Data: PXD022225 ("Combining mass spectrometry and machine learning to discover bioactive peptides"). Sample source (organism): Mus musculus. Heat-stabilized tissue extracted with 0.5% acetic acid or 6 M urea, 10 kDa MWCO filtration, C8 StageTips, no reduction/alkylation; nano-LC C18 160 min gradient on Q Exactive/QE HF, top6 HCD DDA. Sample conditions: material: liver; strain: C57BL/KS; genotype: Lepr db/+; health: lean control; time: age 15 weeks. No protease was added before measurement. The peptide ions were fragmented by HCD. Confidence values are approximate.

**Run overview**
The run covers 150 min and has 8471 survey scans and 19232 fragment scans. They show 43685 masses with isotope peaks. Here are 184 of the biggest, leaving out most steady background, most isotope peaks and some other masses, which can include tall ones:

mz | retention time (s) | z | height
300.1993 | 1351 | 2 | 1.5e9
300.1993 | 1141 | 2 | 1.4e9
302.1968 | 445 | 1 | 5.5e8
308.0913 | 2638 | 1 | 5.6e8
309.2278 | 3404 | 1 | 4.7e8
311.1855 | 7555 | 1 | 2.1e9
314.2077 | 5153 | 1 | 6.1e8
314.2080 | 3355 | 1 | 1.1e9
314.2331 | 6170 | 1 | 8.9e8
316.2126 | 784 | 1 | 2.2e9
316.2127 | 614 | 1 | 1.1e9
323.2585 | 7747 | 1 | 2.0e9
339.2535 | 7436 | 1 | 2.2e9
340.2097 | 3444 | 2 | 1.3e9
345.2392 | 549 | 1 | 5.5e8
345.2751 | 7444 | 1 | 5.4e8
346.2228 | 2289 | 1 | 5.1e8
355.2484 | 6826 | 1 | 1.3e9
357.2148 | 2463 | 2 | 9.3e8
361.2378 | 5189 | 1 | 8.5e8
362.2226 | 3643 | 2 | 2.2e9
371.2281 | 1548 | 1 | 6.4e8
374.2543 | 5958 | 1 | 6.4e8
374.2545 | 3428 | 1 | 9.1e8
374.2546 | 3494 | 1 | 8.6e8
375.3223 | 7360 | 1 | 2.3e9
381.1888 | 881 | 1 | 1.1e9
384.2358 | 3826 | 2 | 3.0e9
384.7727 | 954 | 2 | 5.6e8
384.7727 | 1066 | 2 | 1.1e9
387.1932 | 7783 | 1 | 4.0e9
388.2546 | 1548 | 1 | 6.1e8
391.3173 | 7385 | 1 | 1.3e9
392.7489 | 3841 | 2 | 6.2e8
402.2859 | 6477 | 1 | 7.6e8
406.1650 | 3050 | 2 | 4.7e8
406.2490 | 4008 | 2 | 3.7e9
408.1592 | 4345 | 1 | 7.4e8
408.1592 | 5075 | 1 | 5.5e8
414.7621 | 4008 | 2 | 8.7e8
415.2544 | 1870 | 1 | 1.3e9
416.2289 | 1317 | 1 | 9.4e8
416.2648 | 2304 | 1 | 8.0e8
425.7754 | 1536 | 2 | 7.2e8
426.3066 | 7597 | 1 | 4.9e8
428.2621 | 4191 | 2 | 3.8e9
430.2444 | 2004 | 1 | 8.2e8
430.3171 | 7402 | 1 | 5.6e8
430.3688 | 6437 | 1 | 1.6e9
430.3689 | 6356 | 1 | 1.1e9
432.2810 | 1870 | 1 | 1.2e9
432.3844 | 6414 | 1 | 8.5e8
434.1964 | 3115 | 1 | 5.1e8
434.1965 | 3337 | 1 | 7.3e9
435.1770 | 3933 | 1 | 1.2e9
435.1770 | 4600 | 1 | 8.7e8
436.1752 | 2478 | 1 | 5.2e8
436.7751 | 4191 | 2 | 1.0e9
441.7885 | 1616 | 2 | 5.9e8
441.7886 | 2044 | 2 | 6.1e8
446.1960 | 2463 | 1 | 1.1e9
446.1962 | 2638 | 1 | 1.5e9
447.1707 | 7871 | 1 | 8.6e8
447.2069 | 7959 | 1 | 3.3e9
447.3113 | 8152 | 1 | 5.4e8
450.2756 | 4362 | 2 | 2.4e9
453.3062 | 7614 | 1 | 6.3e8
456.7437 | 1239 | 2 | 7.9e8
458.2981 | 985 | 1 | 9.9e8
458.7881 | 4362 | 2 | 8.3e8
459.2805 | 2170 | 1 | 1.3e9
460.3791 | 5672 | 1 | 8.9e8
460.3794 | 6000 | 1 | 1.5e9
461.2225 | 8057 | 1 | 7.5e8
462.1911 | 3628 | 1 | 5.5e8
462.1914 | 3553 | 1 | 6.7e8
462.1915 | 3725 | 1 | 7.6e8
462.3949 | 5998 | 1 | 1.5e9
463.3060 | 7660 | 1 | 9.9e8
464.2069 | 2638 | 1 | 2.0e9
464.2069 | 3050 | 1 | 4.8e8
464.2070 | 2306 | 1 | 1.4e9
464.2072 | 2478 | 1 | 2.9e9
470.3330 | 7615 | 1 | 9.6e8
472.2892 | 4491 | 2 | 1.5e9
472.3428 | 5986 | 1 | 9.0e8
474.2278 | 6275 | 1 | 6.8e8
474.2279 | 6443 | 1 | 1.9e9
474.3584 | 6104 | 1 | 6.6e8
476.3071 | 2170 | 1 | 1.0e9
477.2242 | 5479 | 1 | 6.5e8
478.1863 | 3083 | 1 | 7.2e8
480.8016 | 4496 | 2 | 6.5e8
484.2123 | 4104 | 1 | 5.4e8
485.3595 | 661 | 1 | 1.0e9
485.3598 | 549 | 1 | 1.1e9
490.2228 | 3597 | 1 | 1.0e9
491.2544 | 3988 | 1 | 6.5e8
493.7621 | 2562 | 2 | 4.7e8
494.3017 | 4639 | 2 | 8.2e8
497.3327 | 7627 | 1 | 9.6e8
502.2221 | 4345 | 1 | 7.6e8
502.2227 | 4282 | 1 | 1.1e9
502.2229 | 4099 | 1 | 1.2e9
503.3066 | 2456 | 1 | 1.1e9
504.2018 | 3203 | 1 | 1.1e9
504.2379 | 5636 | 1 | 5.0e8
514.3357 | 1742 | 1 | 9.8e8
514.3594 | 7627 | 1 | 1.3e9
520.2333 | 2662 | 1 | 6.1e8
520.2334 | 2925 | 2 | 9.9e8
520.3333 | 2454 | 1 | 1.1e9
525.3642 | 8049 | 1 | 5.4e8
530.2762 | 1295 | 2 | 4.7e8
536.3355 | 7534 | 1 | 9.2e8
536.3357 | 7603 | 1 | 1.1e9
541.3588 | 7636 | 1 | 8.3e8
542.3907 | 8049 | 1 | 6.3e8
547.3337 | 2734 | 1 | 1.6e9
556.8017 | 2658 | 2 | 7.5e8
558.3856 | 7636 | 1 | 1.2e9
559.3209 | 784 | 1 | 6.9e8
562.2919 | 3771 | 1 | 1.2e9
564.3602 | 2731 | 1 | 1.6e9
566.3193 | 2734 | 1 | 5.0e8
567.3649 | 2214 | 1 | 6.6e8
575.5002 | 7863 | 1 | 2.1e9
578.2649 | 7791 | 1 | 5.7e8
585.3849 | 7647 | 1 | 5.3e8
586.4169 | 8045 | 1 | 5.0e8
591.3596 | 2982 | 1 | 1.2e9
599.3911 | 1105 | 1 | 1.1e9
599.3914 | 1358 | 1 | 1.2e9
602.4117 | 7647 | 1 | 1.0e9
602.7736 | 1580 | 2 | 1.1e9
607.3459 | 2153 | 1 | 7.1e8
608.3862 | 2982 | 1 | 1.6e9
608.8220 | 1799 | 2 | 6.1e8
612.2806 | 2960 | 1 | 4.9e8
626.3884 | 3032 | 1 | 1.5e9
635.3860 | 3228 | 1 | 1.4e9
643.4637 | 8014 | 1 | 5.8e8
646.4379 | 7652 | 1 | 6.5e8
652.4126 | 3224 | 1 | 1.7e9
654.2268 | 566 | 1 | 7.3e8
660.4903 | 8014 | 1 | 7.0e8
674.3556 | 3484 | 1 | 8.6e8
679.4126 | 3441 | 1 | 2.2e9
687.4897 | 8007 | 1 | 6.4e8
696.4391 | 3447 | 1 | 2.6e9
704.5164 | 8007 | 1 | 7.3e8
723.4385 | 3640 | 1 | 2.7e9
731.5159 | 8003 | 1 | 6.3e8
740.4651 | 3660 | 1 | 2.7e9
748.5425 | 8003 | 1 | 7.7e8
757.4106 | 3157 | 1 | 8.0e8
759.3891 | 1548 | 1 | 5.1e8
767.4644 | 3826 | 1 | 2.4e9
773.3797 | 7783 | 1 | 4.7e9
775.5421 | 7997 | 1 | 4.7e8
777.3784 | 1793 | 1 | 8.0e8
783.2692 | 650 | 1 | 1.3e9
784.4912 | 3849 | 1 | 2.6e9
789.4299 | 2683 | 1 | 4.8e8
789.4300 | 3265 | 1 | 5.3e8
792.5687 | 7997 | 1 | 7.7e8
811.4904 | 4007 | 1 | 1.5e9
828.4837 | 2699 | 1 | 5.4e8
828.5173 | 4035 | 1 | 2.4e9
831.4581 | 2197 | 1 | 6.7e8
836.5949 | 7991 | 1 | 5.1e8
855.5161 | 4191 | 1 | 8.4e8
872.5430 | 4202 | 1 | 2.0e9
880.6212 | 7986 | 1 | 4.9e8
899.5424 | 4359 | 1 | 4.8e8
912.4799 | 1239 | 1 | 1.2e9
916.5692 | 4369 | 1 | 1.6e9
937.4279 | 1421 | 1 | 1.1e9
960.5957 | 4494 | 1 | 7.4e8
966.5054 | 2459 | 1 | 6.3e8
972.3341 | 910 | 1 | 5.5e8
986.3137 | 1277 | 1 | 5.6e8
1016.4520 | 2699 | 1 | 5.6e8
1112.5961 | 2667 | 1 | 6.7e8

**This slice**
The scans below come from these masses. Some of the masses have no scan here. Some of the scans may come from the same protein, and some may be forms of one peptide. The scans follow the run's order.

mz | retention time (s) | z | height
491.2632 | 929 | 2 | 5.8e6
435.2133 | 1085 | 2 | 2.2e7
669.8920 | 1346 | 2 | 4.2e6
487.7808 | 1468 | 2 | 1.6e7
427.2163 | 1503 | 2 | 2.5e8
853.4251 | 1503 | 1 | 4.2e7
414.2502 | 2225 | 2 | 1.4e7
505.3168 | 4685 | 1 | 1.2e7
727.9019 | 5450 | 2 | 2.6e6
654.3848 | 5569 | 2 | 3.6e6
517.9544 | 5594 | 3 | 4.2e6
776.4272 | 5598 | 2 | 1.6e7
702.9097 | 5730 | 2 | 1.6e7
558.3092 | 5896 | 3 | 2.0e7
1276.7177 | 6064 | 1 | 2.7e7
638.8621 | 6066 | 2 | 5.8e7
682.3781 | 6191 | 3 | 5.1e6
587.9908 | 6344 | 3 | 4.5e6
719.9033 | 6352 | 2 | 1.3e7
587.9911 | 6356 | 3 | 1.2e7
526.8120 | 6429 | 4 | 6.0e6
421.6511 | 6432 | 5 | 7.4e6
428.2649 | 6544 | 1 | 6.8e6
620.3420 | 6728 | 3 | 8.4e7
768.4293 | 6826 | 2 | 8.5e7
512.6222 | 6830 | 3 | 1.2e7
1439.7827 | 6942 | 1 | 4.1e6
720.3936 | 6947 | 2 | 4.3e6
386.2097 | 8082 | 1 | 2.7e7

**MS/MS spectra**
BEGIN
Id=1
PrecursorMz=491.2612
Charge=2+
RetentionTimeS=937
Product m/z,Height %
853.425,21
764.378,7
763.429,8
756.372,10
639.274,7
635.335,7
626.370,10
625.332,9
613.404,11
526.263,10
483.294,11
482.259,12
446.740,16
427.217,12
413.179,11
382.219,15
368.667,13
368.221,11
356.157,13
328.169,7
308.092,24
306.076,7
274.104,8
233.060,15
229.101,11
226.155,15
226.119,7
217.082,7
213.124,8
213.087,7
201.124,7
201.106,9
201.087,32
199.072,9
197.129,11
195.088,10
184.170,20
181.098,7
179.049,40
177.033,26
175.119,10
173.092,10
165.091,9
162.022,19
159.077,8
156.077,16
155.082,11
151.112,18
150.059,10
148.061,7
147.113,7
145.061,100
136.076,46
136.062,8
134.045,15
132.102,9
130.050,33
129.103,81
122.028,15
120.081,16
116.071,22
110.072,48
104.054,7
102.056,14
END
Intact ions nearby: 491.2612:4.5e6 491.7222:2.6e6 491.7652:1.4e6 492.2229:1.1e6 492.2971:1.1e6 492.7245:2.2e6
Fragment ions:
- 102.06: E immonium
- 104.05: M immonium
- 110.07: H immonium
- 201.09: y2-18
- 226.16: b2
- 328.17: int(PMV)
- 356.16: y3
- 382.22: b7^2+
- 413.18: y4
- 427.22: y8^2+
- 446.74: b8^2+
- 482.26: parent-18^2+
- 526.26: y5
- 625.33: y6
- 626.37: b6
- 635.34: int(PMVLGH)
- 756.37: y7
- 763.43: b7
- 853.43: y8
Top hit: KPMVLGHEA
P(correct): 90%
From: Sorbitol dehydrogenase (Sord, Q64442)

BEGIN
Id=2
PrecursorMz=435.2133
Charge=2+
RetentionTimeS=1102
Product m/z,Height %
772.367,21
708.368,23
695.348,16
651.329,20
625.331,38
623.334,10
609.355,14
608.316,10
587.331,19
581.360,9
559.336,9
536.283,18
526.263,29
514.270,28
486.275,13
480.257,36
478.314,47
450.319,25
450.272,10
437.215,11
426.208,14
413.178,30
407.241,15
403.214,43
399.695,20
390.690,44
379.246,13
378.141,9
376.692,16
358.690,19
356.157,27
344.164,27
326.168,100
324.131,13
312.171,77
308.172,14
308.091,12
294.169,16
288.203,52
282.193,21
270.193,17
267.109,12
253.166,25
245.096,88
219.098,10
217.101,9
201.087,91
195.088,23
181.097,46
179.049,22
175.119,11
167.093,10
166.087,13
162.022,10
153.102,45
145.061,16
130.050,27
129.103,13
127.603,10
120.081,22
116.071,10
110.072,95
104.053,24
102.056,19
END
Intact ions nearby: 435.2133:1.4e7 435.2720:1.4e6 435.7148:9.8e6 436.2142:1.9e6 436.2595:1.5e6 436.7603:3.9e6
Against scan 1, this peptide measures about 112.10 Da lighter. Recurring here: that scan's y3, y4, y5 and y6. Moved by the same mass, divided by the ion's charge: that scan's b6 to 514.27 (b5 here), b7 to 651.33 (b6 here), b7^2+ to 326.17 (b6^2+ here), b8^2+ to 390.69 (b7^2+ here).
Fragment ions:
- 102.06: E immonium
- 104.05: M immonium
- 110.07: H immonium
- 167.09: int(GH-28)
- 181.10: b2-64
- 195.09: int(GH)
- 201.09: y2-18
- 217.10: a2
- 219.10: y2
- 245.10: b2
- 267.11: int(HE)
- 308.17: int(LGH)
- 324.13: int(GHE)
- 326.17: b6^2+
- 344.16: b3
- 356.16: y3
- 390.69: b7^2+
- 403.21: parent-64^2+
- 407.24: int(VLGH)
- 413.18: y4
- 426.21: parent-18^2+
- 437.22: int(LGHE)
- 450.27: b5-64
- 486.28: a5
- 514.27: b5
- 526.26: y5
- 587.33: b6-64
- 623.33: a6
- 625.33: y6
- 651.33: b6
- 708.37: y7-64
- 772.37: y7
Top hit: PM(+15.99)VLGHEA
P(correct): 99%
From: Sorbitol dehydrogenase (Sord, Q64442)

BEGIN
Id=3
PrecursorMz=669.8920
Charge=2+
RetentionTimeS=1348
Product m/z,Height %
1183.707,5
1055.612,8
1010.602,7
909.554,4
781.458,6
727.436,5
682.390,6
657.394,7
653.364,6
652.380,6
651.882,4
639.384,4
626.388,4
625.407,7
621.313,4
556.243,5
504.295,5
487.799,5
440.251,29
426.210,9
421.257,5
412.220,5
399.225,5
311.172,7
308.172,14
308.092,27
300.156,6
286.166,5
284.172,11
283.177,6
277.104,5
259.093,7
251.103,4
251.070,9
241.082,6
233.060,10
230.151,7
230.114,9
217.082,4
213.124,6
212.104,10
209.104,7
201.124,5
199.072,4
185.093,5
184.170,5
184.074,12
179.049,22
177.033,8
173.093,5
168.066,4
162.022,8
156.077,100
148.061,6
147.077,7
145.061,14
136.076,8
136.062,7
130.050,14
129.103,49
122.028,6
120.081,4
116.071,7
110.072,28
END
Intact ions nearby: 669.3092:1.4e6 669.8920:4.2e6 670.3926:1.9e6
Fragment ions:
- 110.07: H immonium
- 156.08: y1
- 212.10: b3-18
- 230.11: b3
- 284.17: y2
- 300.16: int(GEL)
- 311.17: b4-18
- 399.23: int(VGEL)
- 412.22: b5-18
- 639.38: b7-18
- 657.39: b7
- 682.39: y6
- 781.46: y7
- 909.55: y8
- 1010.60: y9
- 1055.61: b11
- 1183.71: b12
Top hit: AGTVTKVGELVKH
P(correct): 99%
From: Sorbitol dehydrogenase (Sord, Q64442)

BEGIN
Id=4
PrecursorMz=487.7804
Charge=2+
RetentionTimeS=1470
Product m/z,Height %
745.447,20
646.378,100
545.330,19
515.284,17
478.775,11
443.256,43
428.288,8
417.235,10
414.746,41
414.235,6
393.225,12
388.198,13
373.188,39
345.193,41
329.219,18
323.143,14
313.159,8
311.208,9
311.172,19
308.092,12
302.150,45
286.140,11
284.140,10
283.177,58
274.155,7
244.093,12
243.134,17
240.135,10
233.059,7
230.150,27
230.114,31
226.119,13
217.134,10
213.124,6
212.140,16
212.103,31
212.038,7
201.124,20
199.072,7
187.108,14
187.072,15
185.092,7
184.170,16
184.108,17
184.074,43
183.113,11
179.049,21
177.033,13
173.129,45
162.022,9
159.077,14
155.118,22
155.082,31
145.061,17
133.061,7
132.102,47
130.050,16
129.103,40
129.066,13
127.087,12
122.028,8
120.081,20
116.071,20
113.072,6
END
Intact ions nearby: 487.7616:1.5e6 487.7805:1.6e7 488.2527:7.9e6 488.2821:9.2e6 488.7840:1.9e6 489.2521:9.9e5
Relative to scan 3, this peptide measures about 364.22 Da lighter. Recurring here: scan 3's b3. Moved by the same mass: that scan's y7 to 417.24 (y4 here), y8 to 545.33 (y5 here), y9 to 646.38 (y6 here).
Fragment ions:
- 129.07: b2
- 132.10: y1
- 212.10: b3-18
- 230.11: b3
- 243.13: y2-18
- 286.14: int(VGE)
- 311.17: b4-18
- 311.21: int(VTK-18)
- 329.22: int(VTK)
- 414.24: int(KVGE)
- 414.75: y8-18^2+
- 417.24: y4
- 428.29: int(VTKV)
- 443.26: y9-18^2+
- 478.78: parent-18^2+
- 545.33: y5
- 646.38: y6
- 745.45: y7
Top hit: AGTVTKVGEL
P(correct): 99%
From: Sorbitol dehydrogenase (Sord, Q64442)

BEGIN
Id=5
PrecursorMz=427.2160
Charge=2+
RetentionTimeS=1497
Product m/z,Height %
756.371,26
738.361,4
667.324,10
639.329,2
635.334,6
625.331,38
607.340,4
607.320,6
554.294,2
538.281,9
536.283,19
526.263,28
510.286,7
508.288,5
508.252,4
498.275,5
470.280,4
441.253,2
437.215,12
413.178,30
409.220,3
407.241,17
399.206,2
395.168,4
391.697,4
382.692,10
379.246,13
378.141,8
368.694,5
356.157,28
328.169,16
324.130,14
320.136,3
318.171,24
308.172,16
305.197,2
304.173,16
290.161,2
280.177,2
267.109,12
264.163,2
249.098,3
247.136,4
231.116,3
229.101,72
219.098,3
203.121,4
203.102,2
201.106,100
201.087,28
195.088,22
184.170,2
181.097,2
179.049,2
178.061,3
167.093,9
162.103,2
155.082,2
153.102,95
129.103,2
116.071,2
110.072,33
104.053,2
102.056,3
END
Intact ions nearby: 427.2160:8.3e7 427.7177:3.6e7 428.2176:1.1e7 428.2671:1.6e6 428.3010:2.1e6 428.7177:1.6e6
Relative to scan 2, this peptide measures about 15.99 Da lighter. Recurring here: that scan's y2, y3, y4, y5 and y6. Moved by the same mass, divided by the ion's charge: scan 2's b2 to 229.10, b3 to 328.17, b5 to 498.28, b6 to 635.33, b6^2+ to 318.17.
Fragment ions:
- 102.06: E immonium
- 104.05: M immonium
- 110.07: H immonium
- 167.09: int(GH-28)
- 195.09: int(GH)
- 201.09: y2-18
- 201.11: a2
- 203.12: int(MV-28)
- 219.10: y2
- 229.10: b2
- 231.12: int(MV)
- 249.10: int(HE-18)
- 267.11: int(HE)
- 308.17: int(LGH)
- 318.17: b6^2+
- 324.13: int(GHE)
- 328.17: b3
- 356.16: y3
- 382.69: b7^2+
- 395.17: y4-18
- 407.24: int(VLGH)
- 413.18: y4
- 437.22: int(LGHE)
- 441.25: b4
- 470.28: a5
- 498.28: b5
- 508.25: y5-18
- 526.26: y5
- 607.32: y6-18
- 607.34: a6
- 625.33: y6
- 635.33: b6
- 738.36: y7-18
- 756.37: y7
Top hit: PMVLGHEA
P(correct): 99%
From: Sorbitol dehydrogenase (Sord, Q64442)

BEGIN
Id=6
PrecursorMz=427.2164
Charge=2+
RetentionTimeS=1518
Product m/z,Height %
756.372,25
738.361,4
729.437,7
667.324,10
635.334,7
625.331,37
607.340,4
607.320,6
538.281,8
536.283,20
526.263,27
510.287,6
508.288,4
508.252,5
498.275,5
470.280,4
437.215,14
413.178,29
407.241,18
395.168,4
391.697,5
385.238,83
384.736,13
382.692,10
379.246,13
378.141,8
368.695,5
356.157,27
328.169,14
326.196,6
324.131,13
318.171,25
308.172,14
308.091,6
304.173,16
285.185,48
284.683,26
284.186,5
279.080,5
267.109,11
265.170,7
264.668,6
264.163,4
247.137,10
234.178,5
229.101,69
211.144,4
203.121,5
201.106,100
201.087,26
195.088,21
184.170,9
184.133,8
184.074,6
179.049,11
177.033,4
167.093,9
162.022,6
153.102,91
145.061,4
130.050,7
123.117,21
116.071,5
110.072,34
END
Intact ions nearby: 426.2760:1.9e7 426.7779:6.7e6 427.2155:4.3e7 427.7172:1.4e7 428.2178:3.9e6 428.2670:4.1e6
The same precursor as scan 5 and at about the same time. The peaks in common include that scan's b6, b6^2+, b7^2+, y3, y4, y5, y6 and y7.
Fragment ions:
- 110.07: H immonium
- 167.09: int(GH-28)
- 195.09: int(GH)
- 201.09: y2-18
- 201.11: a2
- 229.10: b2
- 267.11: int(HE)
- 308.17: int(LGH)
- 318.17: b6^2+
- 324.13: int(GHE)
- 328.17: b3
- 356.16: y3
- 382.69: b7^2+
- 395.17: y4-18
- 407.24: int(VLGH)
- 413.18: y4
- 437.22: int(LGHE)
- 470.28: a5
- 498.28: b5
- 508.25: y5-18
- 526.26: y5
- 607.32: y6-18
- 607.34: a6
- 625.33: y6
- 635.33: b6
- 738.36: y7-18
- 756.37: y7
Top hit: PMVLGHEA
P(correct): 99%
From: Sorbitol dehydrogenase (Sord, Q64442)

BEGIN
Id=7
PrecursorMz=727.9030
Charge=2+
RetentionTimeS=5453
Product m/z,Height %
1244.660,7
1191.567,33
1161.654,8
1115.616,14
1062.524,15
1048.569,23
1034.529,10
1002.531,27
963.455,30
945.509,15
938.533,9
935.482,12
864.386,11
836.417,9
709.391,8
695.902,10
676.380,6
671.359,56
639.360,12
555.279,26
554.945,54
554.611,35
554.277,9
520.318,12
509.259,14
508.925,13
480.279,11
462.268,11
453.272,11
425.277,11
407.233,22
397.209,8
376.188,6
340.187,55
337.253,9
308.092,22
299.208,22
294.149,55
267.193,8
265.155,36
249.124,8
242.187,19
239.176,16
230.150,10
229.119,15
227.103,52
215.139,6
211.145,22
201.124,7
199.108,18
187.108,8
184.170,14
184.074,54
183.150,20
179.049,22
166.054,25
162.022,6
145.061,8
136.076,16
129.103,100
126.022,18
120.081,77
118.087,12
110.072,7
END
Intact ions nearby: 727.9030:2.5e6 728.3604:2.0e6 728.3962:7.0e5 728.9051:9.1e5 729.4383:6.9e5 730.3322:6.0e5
Fragment ions:
- 166.05: y1
- 183.15: a2
- 211.15: b2
- 230.15: y2-64
- 294.15: y2
- 340.19: b3
- 397.21: int(PELG)
- 407.23: y3
- 425.28: a4
- 453.27: b4
- 520.32: y4
- 639.36: y12-64^2+
- 671.36: y12^2+
- 695.90: parent-64^2+
- 836.42: b8
- 935.48: b9
- 938.53: y9-64
- 945.51: y8
- 1002.53: y9
- 1048.57: b10
- 1115.62: y10
- 1161.65: b11
- 1244.66: y11
Top hit: IPELGPNDVLLKM(+15.99)
P(correct): 99%
From: Sorbitol dehydrogenase (Sord, Q64442)

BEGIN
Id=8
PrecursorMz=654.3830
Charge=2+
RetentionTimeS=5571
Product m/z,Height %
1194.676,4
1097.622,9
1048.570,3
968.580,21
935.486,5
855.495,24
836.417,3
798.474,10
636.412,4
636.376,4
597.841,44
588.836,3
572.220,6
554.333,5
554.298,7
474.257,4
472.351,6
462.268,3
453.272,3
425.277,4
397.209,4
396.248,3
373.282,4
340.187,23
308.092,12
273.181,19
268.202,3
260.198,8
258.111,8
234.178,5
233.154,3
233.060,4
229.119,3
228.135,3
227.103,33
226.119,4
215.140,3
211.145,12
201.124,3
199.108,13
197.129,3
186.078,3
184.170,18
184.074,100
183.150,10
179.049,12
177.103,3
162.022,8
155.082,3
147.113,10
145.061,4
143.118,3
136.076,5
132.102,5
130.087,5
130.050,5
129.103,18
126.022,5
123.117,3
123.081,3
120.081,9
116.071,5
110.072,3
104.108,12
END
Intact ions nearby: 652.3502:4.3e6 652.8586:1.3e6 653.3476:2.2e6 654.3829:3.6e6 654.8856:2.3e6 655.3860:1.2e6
Compared with scan 7, the neutral mass is about 147.04 Da lighter. Shared peaks include scan 7's b2, b3, b4, b8, b9 and b10. Shifted by that mass: that scan's y2 to 147.11 (y1 here), y3 to 260.20 (y2 here), y4 to 373.28 (y3 here), y8 to 798.47 (y7 here), y9 to 855.50 (y8 here).
Fragment ions:
- 129.10: y1-18
- 130.09: y1-17
- 147.11: y1
- 183.15: a2
- 211.15: b2
- 260.20: y2
- 340.19: b3
- 373.28: y3
- 397.21: int(PELG)
- 425.28: a4
- 453.27: b4
- 472.35: y4
- 588.84: y11-18^2+
- 597.84: y11^2+
- 798.47: y7
- 836.42: b8
- 855.50: y8
- 935.49: b9
- 968.58: y9
- 1048.57: b10
- 1097.62: y10
- 1194.68: y11
Top hit: IPELGPNDVLLK
P(correct): 99%
From: Sorbitol dehydrogenase (Sord, Q64442)

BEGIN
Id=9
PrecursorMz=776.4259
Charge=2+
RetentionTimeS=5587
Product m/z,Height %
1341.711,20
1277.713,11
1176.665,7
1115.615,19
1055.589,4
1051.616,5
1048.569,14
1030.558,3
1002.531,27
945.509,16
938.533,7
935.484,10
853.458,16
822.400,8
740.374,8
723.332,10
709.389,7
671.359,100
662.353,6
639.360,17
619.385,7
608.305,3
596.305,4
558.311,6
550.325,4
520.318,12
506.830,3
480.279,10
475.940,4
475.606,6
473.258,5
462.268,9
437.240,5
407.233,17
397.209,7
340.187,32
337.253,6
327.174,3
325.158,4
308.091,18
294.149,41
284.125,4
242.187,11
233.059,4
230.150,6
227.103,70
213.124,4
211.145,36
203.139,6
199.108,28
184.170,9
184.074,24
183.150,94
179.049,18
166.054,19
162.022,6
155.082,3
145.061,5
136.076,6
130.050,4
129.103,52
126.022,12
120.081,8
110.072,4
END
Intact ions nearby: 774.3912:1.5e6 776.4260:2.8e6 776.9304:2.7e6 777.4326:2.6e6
Relative to scan 7, this peptide measures about 97.05 Da heavier. Recurring here: that scan's y1, y2, y3, y4, y8, y9, y10 and y12^2+. Moved by the same mass: that scan's b3 to 437.24 (b4 here), b4 to 550.33 (b5 here), y11 to 1341.71 (y12 here).
Fragment ions:
- 155.08: int(GP)
- 166.05: y1
- 183.15: a2
- 199.11: int(PE-28)
- 211.15: b2
- 227.10: int(PE)
- 230.15: y2-64
- 242.19: int(LK)
- 294.15: y2
- 340.19: int(IPE)
- 397.21: int(PELG)
- 407.23: y3
- 437.24: b4
- 473.26: y8^2+
- 520.32: y4
- 550.33: b5
- 558.31: y10^2+
- 608.31: int(PELGPN)
- 619.39: y5
- 639.36: y12-64^2+
- 662.35: y12-18^2+
- 671.36: y12^2+
- 938.53: y9-64
- 945.51: y8
- 1002.53: y9
- 1051.62: y10-64
- 1115.62: y10
- 1277.71: y12-64
- 1341.71: y12
Top hit: PIPELGPNDVLLKM(+15.99)
P(correct): 98%
From: Sorbitol dehydrogenase (Sord, Q64442)

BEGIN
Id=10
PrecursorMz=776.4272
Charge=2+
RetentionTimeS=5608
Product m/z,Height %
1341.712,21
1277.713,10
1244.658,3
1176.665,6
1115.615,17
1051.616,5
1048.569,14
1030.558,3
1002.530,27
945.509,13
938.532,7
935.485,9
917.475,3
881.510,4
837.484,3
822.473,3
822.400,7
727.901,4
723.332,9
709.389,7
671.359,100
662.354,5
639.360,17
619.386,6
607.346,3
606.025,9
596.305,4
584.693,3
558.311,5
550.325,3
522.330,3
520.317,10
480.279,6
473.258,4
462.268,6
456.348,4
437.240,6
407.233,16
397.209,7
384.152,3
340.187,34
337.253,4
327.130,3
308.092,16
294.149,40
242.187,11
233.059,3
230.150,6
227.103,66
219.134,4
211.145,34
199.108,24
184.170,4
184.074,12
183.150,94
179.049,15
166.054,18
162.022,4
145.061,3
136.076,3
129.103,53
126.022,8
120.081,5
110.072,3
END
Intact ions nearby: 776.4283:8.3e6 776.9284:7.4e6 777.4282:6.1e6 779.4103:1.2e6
The same precursor as scan 9 and at about the same time. Shared peaks include that scan's y5, y8, y8^2+, y9, y10, y10^2+, y12 and y12^2+.
Fragment ions:
- 166.05: y1
- 183.15: a2
- 199.11: int(PE-28)
- 211.15: b2
- 227.10: int(PE)
- 230.15: y2-64
- 242.19: int(LK)
- 294.15: y2
- 327.13: int(PND)
- 340.19: int(IPE)
- 384.15: int(GPND)
- 397.21: int(PELG)
- 407.23: y3
- 437.24: b4
- 473.26: y8^2+
- 520.32: y4
- 522.33: a5
- 550.33: b5
- 558.31: y10^2+
- 607.35: b6
- 619.39: y5
- 639.36: y12-64^2+
- 662.35: y12-18^2+
- 671.36: y12^2+
- 727.90: y13^2+
- 881.51: y8-64
- 938.53: y9-64
- 945.51: y8
- 1002.53: y9
- 1051.62: y10-64
- 1115.62: y10
- 1244.66: y11
- 1277.71: y12-64
- 1341.71: y12
Top hit: PIPELGPNDVLLKM(+15.99)
P(correct): 99%
From: Sorbitol dehydrogenase (Sord, Q64442)

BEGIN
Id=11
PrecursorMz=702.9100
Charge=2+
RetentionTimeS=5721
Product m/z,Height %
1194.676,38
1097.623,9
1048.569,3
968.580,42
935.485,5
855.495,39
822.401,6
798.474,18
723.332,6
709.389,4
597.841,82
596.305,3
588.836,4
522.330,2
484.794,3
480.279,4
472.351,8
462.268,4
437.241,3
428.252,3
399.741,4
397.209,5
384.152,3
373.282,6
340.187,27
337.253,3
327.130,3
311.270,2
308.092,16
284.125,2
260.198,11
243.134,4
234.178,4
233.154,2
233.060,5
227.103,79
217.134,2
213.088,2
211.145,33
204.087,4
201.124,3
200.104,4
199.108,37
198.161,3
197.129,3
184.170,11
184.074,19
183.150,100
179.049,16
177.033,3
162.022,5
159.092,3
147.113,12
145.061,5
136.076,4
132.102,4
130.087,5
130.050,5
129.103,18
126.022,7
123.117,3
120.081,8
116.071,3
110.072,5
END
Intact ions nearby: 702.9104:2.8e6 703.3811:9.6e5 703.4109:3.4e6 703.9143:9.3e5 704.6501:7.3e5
Relative to scan 8, the neutral mass is about 97.05 Da heavier. Recurring here: that scan's y3, y4, y7, y8, y9, y10, y11 and y11^2+. Moved by the same mass: that scan's b3 to 437.24 (b4 here).
Fragment ions:
- 129.10: y1-18
- 130.09: y1-17
- 147.11: y1
- 183.15: a2
- 199.11: int(PE-28)
- 211.15: b2
- 227.10: int(PE)
- 243.13: int(EL)
- 260.20: y2
- 327.13: int(PND)
- 340.19: int(IPE)
- 373.28: y3
- 384.15: int(GPND)
- 397.21: int(PELG)
- 399.74: y7^2+
- 428.25: y8^2+
- 437.24: b4
- 472.35: y4
- 484.79: y9^2+
- 588.84: y11-18^2+
- 597.84: y11^2+
- 798.47: y7
- 855.50: y8
- 968.58: y9
- 1097.62: y10
- 1194.68: y11
Top hit: PIPELGPNDVLLK
P(correct): 98%
From: Sorbitol dehydrogenase (Sord, Q64442)

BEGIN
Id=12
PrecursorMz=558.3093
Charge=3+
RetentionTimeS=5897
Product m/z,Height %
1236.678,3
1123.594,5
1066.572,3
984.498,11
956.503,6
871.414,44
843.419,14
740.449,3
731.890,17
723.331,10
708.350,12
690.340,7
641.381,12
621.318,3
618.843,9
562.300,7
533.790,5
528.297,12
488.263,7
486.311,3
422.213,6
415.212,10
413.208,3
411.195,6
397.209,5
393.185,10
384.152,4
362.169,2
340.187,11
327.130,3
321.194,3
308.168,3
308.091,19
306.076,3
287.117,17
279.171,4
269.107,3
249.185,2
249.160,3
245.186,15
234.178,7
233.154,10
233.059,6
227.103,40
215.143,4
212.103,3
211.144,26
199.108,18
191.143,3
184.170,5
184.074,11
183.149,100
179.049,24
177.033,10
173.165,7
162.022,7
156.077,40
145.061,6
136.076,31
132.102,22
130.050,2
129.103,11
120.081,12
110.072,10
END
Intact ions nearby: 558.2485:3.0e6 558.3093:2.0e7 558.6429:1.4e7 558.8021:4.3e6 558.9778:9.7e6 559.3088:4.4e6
Against scan 11, this peptide measures about 268.10 Da heavier. The peaks in common include that scan's b2. Moved by the same mass: scan 11's y1 to 415.21 (y3 here), y2 to 528.30 (y4 here), y3 to 641.38 (y5 here), y4 to 740.45 (y6 here), y7 to 1066.57 (y9 here).
Fragment ions:
- 110.07: H immonium
- 156.08: y1
- 183.15: a2
- 211.14: b2
- 269.11: y2-18
- 287.12: y2
- 321.19: y5^2+
- 327.13: int(PND)
- 340.19: int(IPE)
- 384.15: int(GPND)
- 397.21: int(PELG)
- 415.21: y3
- 486.31: int(LLKM)
- 488.26: y13^3+
- 528.30: y4
- 533.79: y9^2+
- 562.30: y10^2+
- 618.84: y11^2+
- 641.38: y5
- 731.89: y13^2+
- 740.45: y6
- 1066.57: y9
- 1123.59: y10
- 1236.68: y11
Top hit: PIPELGPNDVLLKMH
P(correct): 99%
From: Sorbitol dehydrogenase (Sord, Q64442)

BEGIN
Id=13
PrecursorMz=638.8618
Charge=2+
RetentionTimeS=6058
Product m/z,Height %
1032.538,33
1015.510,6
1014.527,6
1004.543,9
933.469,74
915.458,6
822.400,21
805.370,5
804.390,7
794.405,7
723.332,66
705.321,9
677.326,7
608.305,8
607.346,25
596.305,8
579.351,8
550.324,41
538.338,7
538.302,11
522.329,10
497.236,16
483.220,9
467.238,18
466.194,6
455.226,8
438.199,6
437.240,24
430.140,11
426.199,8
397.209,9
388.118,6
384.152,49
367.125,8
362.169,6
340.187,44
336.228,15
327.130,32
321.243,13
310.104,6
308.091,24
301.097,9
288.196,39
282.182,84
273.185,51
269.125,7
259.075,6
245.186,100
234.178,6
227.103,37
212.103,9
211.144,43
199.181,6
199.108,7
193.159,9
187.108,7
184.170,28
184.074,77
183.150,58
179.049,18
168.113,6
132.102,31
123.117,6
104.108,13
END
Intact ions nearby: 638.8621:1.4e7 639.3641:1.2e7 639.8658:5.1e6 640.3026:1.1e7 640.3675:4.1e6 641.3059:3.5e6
Relative to scan 11, the neutral mass is about 128.10 Da lighter. Shared peaks include that scan's b2 and b4. Shifted by that mass: scan 11's y2 to 132.10 (y1 here), y3 to 245.19 (y2 here).
Fragment ions:
- 132.10: y1
- 183.15: a2
- 211.14: b2
- 245.19: y2
- 269.13: int(GPN)
- 327.13: int(PND)
- 340.19: int(IPE)
- 384.15: int(GPND)
- 397.21: int(PELG)
- 426.20: int(PNDV)
- 437.24: b4
- 522.33: a5
- 550.32: b5
- 579.35: a6
- 607.35: b6
- 608.31: int(PELGPN)
- 915.46: b9-18
- 933.47: b9
- 1004.54: a10
- 1014.53: b10-18
- 1015.51: b10-17
- 1032.54: b10
Top hit: PIPELGPNDVLL
P(correct): 99%
From: Sorbitol dehydrogenase (Sord, Q64442)

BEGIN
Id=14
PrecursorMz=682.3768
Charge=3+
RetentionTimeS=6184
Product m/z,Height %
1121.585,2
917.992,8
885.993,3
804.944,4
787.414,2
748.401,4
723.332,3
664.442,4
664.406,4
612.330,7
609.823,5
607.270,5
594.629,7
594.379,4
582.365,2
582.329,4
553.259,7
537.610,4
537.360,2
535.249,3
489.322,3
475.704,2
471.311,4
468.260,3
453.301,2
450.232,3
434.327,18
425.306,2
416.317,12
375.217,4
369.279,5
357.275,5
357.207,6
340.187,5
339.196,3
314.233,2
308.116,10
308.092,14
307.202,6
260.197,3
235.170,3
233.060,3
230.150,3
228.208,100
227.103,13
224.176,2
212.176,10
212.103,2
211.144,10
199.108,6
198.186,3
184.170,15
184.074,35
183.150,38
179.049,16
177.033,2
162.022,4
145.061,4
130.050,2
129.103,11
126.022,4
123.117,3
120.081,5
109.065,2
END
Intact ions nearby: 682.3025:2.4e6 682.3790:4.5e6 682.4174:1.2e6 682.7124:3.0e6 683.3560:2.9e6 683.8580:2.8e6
Relative to scan 10, this peptide measures about 493.27 Da heavier. Shared peaks include scan 10's b2. Moved by the same mass, divided by the ion's charge: that scan's y2 to 787.41 (y7 here), y10^2+ to 804.94 (y15^2+ here), y12^2+ to 917.99 (y17^2+ here).
Fragment ions:
- 183.15: a2
- 211.14: b2
- 612.33: y17^3+
- 748.40: y14^2+
- 787.41: y7
- 804.94: y15^2+
- 885.99: y17-64^2+
- 917.99: y17^2+
Top hit: PIPELGPNDVLLKM(+15.99)HSVGI
P(correct): 90%
From: Sorbitol dehydrogenase (Sord, Q64442)

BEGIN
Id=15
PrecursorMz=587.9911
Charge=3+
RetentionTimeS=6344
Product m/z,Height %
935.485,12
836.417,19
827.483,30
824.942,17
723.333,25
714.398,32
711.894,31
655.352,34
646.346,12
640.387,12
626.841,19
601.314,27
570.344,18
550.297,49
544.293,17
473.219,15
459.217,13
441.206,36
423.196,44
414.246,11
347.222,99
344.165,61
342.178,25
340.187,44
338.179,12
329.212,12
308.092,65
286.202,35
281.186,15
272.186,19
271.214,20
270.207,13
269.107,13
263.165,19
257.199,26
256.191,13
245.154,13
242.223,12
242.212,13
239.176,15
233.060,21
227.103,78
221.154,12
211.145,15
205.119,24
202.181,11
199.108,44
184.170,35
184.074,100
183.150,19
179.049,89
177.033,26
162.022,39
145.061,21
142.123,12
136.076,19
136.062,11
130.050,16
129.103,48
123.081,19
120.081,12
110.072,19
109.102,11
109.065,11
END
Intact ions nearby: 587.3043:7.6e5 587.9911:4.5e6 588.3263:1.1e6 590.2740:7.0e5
Compared with scan 8, this peptide measures about 454.20 Da heavier. The peaks in common include that scan's b2, b3, b8 and b9. Moved by the same mass, divided by the ion's charge: scan 8's y1 to 601.31 (y5 here), y2 to 714.40 (y6 here), y3 to 827.48 (y7 here), y11^2+ to 824.94 (y15^2+ here).
Fragment ions:
- 110.07: H immonium
- 183.15: a2
- 205.12: y2
- 211.15: b2
- 340.19: b3
- 342.18: y3
- 414.25: y7^2+
- 473.22: y4
- 550.30: y15^3+
- 601.31: y5
- 626.84: y11^2+
- 646.35: y12-18^2+
- 655.35: y12^2+
- 711.89: y13^2+
- 714.40: y6
- 824.94: y15^2+
- 827.48: y7
- 836.42: b8
- 935.49: b9
Top hit: IPELGPNDVLLKMHSV
P(correct): 99%
From: Sorbitol dehydrogenase (Sord, Q64442)

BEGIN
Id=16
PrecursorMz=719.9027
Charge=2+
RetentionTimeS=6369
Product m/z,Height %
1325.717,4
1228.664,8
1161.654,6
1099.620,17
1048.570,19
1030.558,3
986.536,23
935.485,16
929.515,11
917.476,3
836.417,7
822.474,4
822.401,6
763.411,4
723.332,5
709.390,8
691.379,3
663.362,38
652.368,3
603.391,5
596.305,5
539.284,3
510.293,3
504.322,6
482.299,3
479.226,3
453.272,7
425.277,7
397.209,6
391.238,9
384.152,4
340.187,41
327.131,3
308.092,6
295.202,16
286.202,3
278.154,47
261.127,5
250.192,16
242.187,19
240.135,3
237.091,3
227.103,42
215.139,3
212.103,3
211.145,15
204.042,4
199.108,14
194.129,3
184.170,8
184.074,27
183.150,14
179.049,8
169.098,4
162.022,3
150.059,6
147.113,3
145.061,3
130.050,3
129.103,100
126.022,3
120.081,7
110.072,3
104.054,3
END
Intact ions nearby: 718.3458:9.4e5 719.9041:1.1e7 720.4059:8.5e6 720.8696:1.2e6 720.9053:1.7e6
Against scan 7, the neutral mass is about 16.00 Da lighter. The peaks in common include scan 7's b2, b3, b4, b8, b9, b10 and b11. Shifted by that mass: that scan's y1 to 150.06, y2 to 278.15, y3 to 391.24, y4 to 504.32, y8 to 929.52.
Fragment ions:
- 104.05: M immonium
- 150.06: y1
- 183.15: a2
- 199.11: int(PE-28)
- 211.15: b2
- 212.10: int(PN)
- 227.10: int(PE)
- 242.19: int(LK)
- 261.13: y2-17
- 278.15: y2
- 327.13: int(PND)
- 340.19: b3
- 384.15: int(GPND)
- 391.24: y3
- 397.21: int(PELG)
- 425.28: a4
- 453.27: b4
- 482.30: a5
- 504.32: y4
- 510.29: b5
- 539.28: int(PNDVL)
- 603.39: y5
- 652.37: int(PNDVLL)
- 663.36: y12^2+
- 836.42: b8
- 917.48: b9-18
- 929.52: y8
- 935.49: b9
- 986.54: y9
- 1030.56: b10-18
- 1048.57: b10
- 1099.62: y10
- 1161.65: b11
- 1228.66: y11
- 1325.72: y12
Top hit: IPELGPNDVLLKM
P(correct): 99%
From: Sorbitol dehydrogenase (Sord, Q64442)

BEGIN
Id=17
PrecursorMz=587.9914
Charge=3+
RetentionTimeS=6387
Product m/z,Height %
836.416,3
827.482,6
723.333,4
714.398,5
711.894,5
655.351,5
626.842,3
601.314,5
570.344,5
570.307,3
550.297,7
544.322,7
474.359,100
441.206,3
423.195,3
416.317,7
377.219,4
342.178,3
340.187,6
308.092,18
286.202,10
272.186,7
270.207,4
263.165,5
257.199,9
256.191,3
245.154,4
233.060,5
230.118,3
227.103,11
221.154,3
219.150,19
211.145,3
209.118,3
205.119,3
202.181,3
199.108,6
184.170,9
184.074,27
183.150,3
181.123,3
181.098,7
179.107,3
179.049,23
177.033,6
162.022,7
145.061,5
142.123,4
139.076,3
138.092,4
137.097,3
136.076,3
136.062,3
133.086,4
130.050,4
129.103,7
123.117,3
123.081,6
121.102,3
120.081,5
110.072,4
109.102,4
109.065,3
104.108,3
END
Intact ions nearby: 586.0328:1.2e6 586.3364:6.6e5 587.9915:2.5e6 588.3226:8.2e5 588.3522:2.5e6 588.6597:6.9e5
Same precursor as scan 15. The peaks in common include scan 15's y3, y5, y6, y7, y11^2+, y12^2+, y13^2+ and y15^3+.
Fragment ions:
- 110.07: H immonium
- 183.15: a2
- 205.12: y2
- 211.15: b2
- 340.19: b3
- 342.18: y3
- 550.30: y15^3+
- 601.31: y5
- 626.84: y11^2+
- 655.35: y12^2+
- 711.89: y13^2+
- 714.40: y6
- 827.48: y7
- 836.42: b8
Top hit: IPELGPNDVLLKMHSV
P(correct): 90%
From: Sorbitol dehydrogenase (Sord, Q64442)

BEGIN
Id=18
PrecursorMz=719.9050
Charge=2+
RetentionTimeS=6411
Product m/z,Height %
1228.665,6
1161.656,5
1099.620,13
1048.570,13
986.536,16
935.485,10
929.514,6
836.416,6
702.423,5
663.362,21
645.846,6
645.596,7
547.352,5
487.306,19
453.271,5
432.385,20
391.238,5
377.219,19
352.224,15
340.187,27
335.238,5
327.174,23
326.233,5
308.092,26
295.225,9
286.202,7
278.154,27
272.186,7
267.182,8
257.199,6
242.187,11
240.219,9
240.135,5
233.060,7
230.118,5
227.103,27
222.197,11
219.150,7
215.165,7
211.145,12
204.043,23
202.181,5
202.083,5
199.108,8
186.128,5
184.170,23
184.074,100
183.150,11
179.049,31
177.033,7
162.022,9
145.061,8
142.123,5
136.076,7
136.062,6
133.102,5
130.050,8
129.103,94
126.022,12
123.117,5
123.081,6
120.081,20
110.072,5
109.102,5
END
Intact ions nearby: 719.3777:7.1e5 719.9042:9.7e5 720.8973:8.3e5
The same precursor as scan 16. Shared peaks include scan 16's b11, y2, y3, y8, y9, y10, y11 and y12^2+.
Fragment ions:
- 183.15: a2
- 211.15: b2
- 278.15: y2
- 340.19: b3
- 391.24: y3
- 453.27: b4
- 663.36: y12^2+
- 836.42: b8
- 929.51: y8
- 935.49: b9
- 986.54: y9
- 1048.57: b10
- 1099.62: y10
- 1161.66: b11
- 1228.67: y11
Top hit: IPELGPNDVLLKM
P(correct): 99%
From: Sorbitol dehydrogenase (Sord, Q64442)

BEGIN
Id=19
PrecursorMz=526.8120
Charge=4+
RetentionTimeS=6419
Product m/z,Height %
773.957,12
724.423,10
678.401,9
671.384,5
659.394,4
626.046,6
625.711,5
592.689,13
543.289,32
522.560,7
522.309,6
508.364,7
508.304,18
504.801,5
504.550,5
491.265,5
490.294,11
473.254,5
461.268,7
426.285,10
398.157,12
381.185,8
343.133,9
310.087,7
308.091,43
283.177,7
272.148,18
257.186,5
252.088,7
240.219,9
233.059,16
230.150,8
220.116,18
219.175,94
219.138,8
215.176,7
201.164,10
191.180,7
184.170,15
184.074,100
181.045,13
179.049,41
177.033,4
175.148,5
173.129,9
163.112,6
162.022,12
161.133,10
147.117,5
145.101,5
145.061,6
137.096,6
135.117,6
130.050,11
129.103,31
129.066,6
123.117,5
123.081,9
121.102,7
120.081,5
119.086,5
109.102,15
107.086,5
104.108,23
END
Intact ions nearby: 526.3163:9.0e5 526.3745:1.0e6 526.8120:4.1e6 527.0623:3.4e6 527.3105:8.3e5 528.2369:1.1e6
Fragment ions:
- 129.07: b2
- 272.15: y5^2+
- 461.27: y8^2+
- 522.31: parent-18^4+
- 522.56: parent-17^4+
- 543.29: y5
- 592.69: y16^3+
- 625.71: y17^3+
- 626.05: y17^3+ iso1
- 659.39: y18^3+
- 671.38: y6
- 678.40: y19^3+
- 724.42: y13^2+
- 773.96: y14^2+
Top hit: AGTVTKVGELVKHLKPGDRV
P(correct): 90%
From: Sorbitol dehydrogenase (Sord, Q64442)

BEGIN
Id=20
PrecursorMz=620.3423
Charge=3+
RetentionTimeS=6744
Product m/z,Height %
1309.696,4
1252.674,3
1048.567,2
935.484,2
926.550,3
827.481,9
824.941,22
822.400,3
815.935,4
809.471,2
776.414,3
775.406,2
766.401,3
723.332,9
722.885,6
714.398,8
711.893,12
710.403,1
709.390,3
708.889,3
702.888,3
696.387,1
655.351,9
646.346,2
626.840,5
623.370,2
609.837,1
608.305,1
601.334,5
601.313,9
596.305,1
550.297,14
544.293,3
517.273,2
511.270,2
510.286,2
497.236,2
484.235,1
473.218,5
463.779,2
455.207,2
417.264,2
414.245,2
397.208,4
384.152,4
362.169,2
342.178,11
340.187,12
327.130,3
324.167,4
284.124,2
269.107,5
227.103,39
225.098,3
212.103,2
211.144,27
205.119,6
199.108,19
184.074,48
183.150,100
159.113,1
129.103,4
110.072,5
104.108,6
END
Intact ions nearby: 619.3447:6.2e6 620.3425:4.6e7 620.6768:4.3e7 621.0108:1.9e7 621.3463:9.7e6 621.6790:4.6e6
Compared with scan 17, this peptide measures about 97.05 Da heavier. Recurring here: scan 17's y3, y5, y6, y7, y11^2+, y12^2+, y13^2+ and y15^3+.
Fragment ions:
- 110.07: H immonium
- 183.15: a2
- 199.11: int(PE-28)
- 205.12: y2
- 211.14: b2
- 212.10: int(PN)
- 225.10: int(HS)
- 227.10: int(PE)
- 269.11: int(MH)
- 324.17: y3-18
- 327.13: int(PND)
- 340.19: int(IPE)
- 342.18: y3
- 384.15: int(GPND)
- 397.21: int(PELG)
- 414.25: y7^2+
- 455.21: y4-18
- 463.78: y8^2+
- 473.22: y4
- 484.24: int(KMHS)
- 510.29: int(LKMH)
- 550.30: y15^3+
- 601.31: y5
- 608.31: int(PELGPN)
- 626.84: y11^2+
- 646.35: y12-18^2+
- 655.35: y12^2+
- 696.39: y6-18
- 702.89: y13-18^2+
- 711.89: y13^2+
- 714.40: y6
- 776.41: y14^2+
- 809.47: y7-18
- 815.94: y15-18^2+
- 824.94: y15^2+
- 827.48: y7
- 926.55: y8
- 1252.67: y11
- 1309.70: y12
Top hit: PIPELGPNDVLLKMHSV
P(correct): 99%
From: Sorbitol dehydrogenase (Sord, Q64442)

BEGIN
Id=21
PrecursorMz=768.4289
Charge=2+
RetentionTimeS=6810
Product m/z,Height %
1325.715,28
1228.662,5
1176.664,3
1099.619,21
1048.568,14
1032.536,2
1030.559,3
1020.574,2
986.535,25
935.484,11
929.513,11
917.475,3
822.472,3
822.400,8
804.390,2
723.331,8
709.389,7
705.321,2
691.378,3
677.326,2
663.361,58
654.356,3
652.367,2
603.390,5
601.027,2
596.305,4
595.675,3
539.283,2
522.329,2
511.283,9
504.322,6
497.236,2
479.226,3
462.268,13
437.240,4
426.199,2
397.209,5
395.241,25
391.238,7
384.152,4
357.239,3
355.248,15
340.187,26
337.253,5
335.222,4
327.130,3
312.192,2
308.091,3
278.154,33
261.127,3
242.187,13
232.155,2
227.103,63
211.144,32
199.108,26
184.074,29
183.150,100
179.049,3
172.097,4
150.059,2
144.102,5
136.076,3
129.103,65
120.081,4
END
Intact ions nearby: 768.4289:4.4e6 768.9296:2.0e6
Relative to scan 9, the neutral mass is about 15.99 Da lighter. The peaks in common include scan 9's b2 and b4. Shifted by that mass: that scan's y1 to 150.06, y2 to 278.15, y3 to 391.24, y4 to 504.32, y5 to 603.39.
Fragment ions:
- 150.06: y1
- 183.15: a2
- 199.11: int(PE-28)
- 211.14: b2
- 227.10: int(PE)
- 242.19: int(LK)
- 261.13: y2-17
- 278.15: y2
- 327.13: int(PND)
- 340.19: int(IPE)
- 384.15: int(GPND)
- 391.24: y3
- 397.21: int(PELG)
- 426.20: int(PNDV)
- 437.24: b4
- 504.32: y4
- 539.28: int(PNDVL)
- 603.39: y5
- 652.37: int(PNDVLL)
- 654.36: y12-18^2+
- 663.36: y12^2+
- 929.51: y8
- 986.54: y9
- 1032.54: b10
- 1099.62: y10
- 1228.66: y11
- 1325.72: y12
Top hit: PIPELGPNDVLLKM
P(correct): 99%
From: Sorbitol dehydrogenase (Sord, Q64442)

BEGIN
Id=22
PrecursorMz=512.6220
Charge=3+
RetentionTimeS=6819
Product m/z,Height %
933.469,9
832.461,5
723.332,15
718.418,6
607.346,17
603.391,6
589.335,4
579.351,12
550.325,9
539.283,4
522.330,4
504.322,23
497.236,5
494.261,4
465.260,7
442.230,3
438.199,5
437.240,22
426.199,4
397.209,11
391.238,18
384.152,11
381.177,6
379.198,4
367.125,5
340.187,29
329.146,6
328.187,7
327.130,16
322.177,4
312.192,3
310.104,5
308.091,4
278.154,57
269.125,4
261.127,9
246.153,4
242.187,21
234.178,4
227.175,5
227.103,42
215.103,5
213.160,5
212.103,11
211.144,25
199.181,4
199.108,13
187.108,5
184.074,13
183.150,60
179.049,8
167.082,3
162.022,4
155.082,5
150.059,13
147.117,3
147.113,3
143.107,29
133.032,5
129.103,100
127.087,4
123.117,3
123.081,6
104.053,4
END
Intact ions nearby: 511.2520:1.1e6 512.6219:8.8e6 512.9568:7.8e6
The same neutral mass as scan 21, at another charge and at about the same time. Shared peaks include that scan's b2, b4, y1, y2, y3, y4 and y5.
Fragment ions:
- 104.05: M immonium
- 150.06: y1
- 183.15: a2
- 211.14: b2
- 261.13: y2-17
- 269.13: int(GPN)
- 278.15: y2
- 322.18: int(IPE-18)
- 327.13: int(PND)
- 328.19: int(DVL)
- 329.15: int(NDV)
- 340.19: int(IPE)
- 384.15: int(GPND)
- 391.24: y3
- 397.21: int(PELG)
- 426.20: int(PNDV)
- 437.24: b4
- 442.23: int(NDVL)
- 465.26: y8^2+
- 494.26: int(PELGP)
- 504.32: y4
- 522.33: a5
- 539.28: int(PNDVL)
- 550.33: b5
- 579.35: a6
- 589.34: b6-18
- 603.39: y5
- 607.35: b6
- 718.42: y6
- 832.46: y7
- 933.47: b9
Top hit: PIPELGPNDVLLKM
P(correct): 98%
From: Sorbitol dehydrogenase (Sord, Q64442)

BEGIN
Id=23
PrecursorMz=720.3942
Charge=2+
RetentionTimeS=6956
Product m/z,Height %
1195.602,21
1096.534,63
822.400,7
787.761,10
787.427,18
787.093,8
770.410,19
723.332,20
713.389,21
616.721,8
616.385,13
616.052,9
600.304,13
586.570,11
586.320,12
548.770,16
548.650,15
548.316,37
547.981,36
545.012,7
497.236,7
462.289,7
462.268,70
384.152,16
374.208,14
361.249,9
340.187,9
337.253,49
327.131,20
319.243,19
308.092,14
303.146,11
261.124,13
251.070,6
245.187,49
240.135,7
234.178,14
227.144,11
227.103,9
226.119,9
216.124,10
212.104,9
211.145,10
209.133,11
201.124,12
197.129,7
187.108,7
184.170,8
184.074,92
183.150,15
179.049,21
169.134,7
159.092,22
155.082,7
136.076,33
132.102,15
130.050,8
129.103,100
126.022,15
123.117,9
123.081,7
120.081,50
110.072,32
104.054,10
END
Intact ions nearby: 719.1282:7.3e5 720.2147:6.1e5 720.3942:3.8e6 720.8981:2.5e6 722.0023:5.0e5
Compared with scan 13, this peptide measures about 163.06 Da heavier. The peaks in common include that scan's y1 and y2. Shifted by that mass: that scan's b2 to 374.21 (b3 here), b4 to 600.30 (b5 here), b5 to 713.39 (b6 here), b6 to 770.41 (b7 here), b9 to 1096.53 (b10 here).
Fragment ions:
- 132.10: y1
- 136.08: Y immonium
- 245.19: y2
- 261.12: b2
- 327.13: int(PND)
- 340.19: int(IPE)
- 374.21: b3
- 384.15: int(GPND)
- 600.30: b5
- 713.39: b6
- 770.41: b7
- 1096.53: b10
- 1195.60: b11
Top hit: YPIPELGPNDVLL
P(correct): 99%
From: Sorbitol dehydrogenase (Sord, Q64442)

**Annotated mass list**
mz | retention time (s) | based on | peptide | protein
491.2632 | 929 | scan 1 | KPMVLGHEA | Sord
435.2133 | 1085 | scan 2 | PM(+15.99)VLGHEA | Sord
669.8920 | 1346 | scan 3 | AGTVTKVGELVKH | Sord
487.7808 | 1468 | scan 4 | AGTVTKVGEL | Sord
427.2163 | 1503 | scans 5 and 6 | PMVLGHEA | Sord
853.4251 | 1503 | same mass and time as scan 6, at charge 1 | PMVLGHEA | Sord
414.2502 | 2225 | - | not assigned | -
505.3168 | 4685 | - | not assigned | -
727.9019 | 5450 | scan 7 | IPELGPNDVLLKM(+15.99) | Sord
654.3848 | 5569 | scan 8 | IPELGPNDVLLK | Sord
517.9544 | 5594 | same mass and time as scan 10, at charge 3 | PIPELGPNDVLLKM(+15.99) | Sord
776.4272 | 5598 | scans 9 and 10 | PIPELGPNDVLLKM(+15.99) | Sord
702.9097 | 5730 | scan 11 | PIPELGPNDVLLK | Sord
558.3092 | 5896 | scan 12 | PIPELGPNDVLLKMH | Sord
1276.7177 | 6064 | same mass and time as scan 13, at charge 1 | PIPELGPNDVLL | Sord
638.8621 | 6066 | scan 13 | PIPELGPNDVLL | Sord
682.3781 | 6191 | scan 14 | PIPELGPNDVLLKM(+15.99)HSVGI | Sord
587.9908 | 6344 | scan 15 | IPELGPNDVLLKMHSV | Sord
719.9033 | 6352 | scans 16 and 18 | IPELGPNDVLLKM | Sord
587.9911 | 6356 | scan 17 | IPELGPNDVLLKMHSV | Sord
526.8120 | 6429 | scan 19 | AGTVTKVGELVKHLKPGDRV | Sord
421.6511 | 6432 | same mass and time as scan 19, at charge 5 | AGTVTKVGELVKHLKPGDRV | Sord
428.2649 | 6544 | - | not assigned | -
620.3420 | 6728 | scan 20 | PIPELGPNDVLLKMHSV | Sord
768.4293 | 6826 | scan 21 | PIPELGPNDVLLKM | Sord
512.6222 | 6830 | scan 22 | PIPELGPNDVLLKM | Sord
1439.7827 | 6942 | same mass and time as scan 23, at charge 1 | YPIPELGPNDVLL | Sord
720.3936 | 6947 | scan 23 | YPIPELGPNDVLL | Sord
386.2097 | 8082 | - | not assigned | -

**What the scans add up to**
- Scans 1, 2, 3, 4, 5, 6, 7, 8, 9, 10, 11, 12, 13, 14, 15, 16, 17, 18, 19, 20, 21, 22 and 23: 15 peptides of Sorbitol dehydrogenase (Sord, Q64442). These scans cover residues 25-44 and 64-92 of its 357 residues.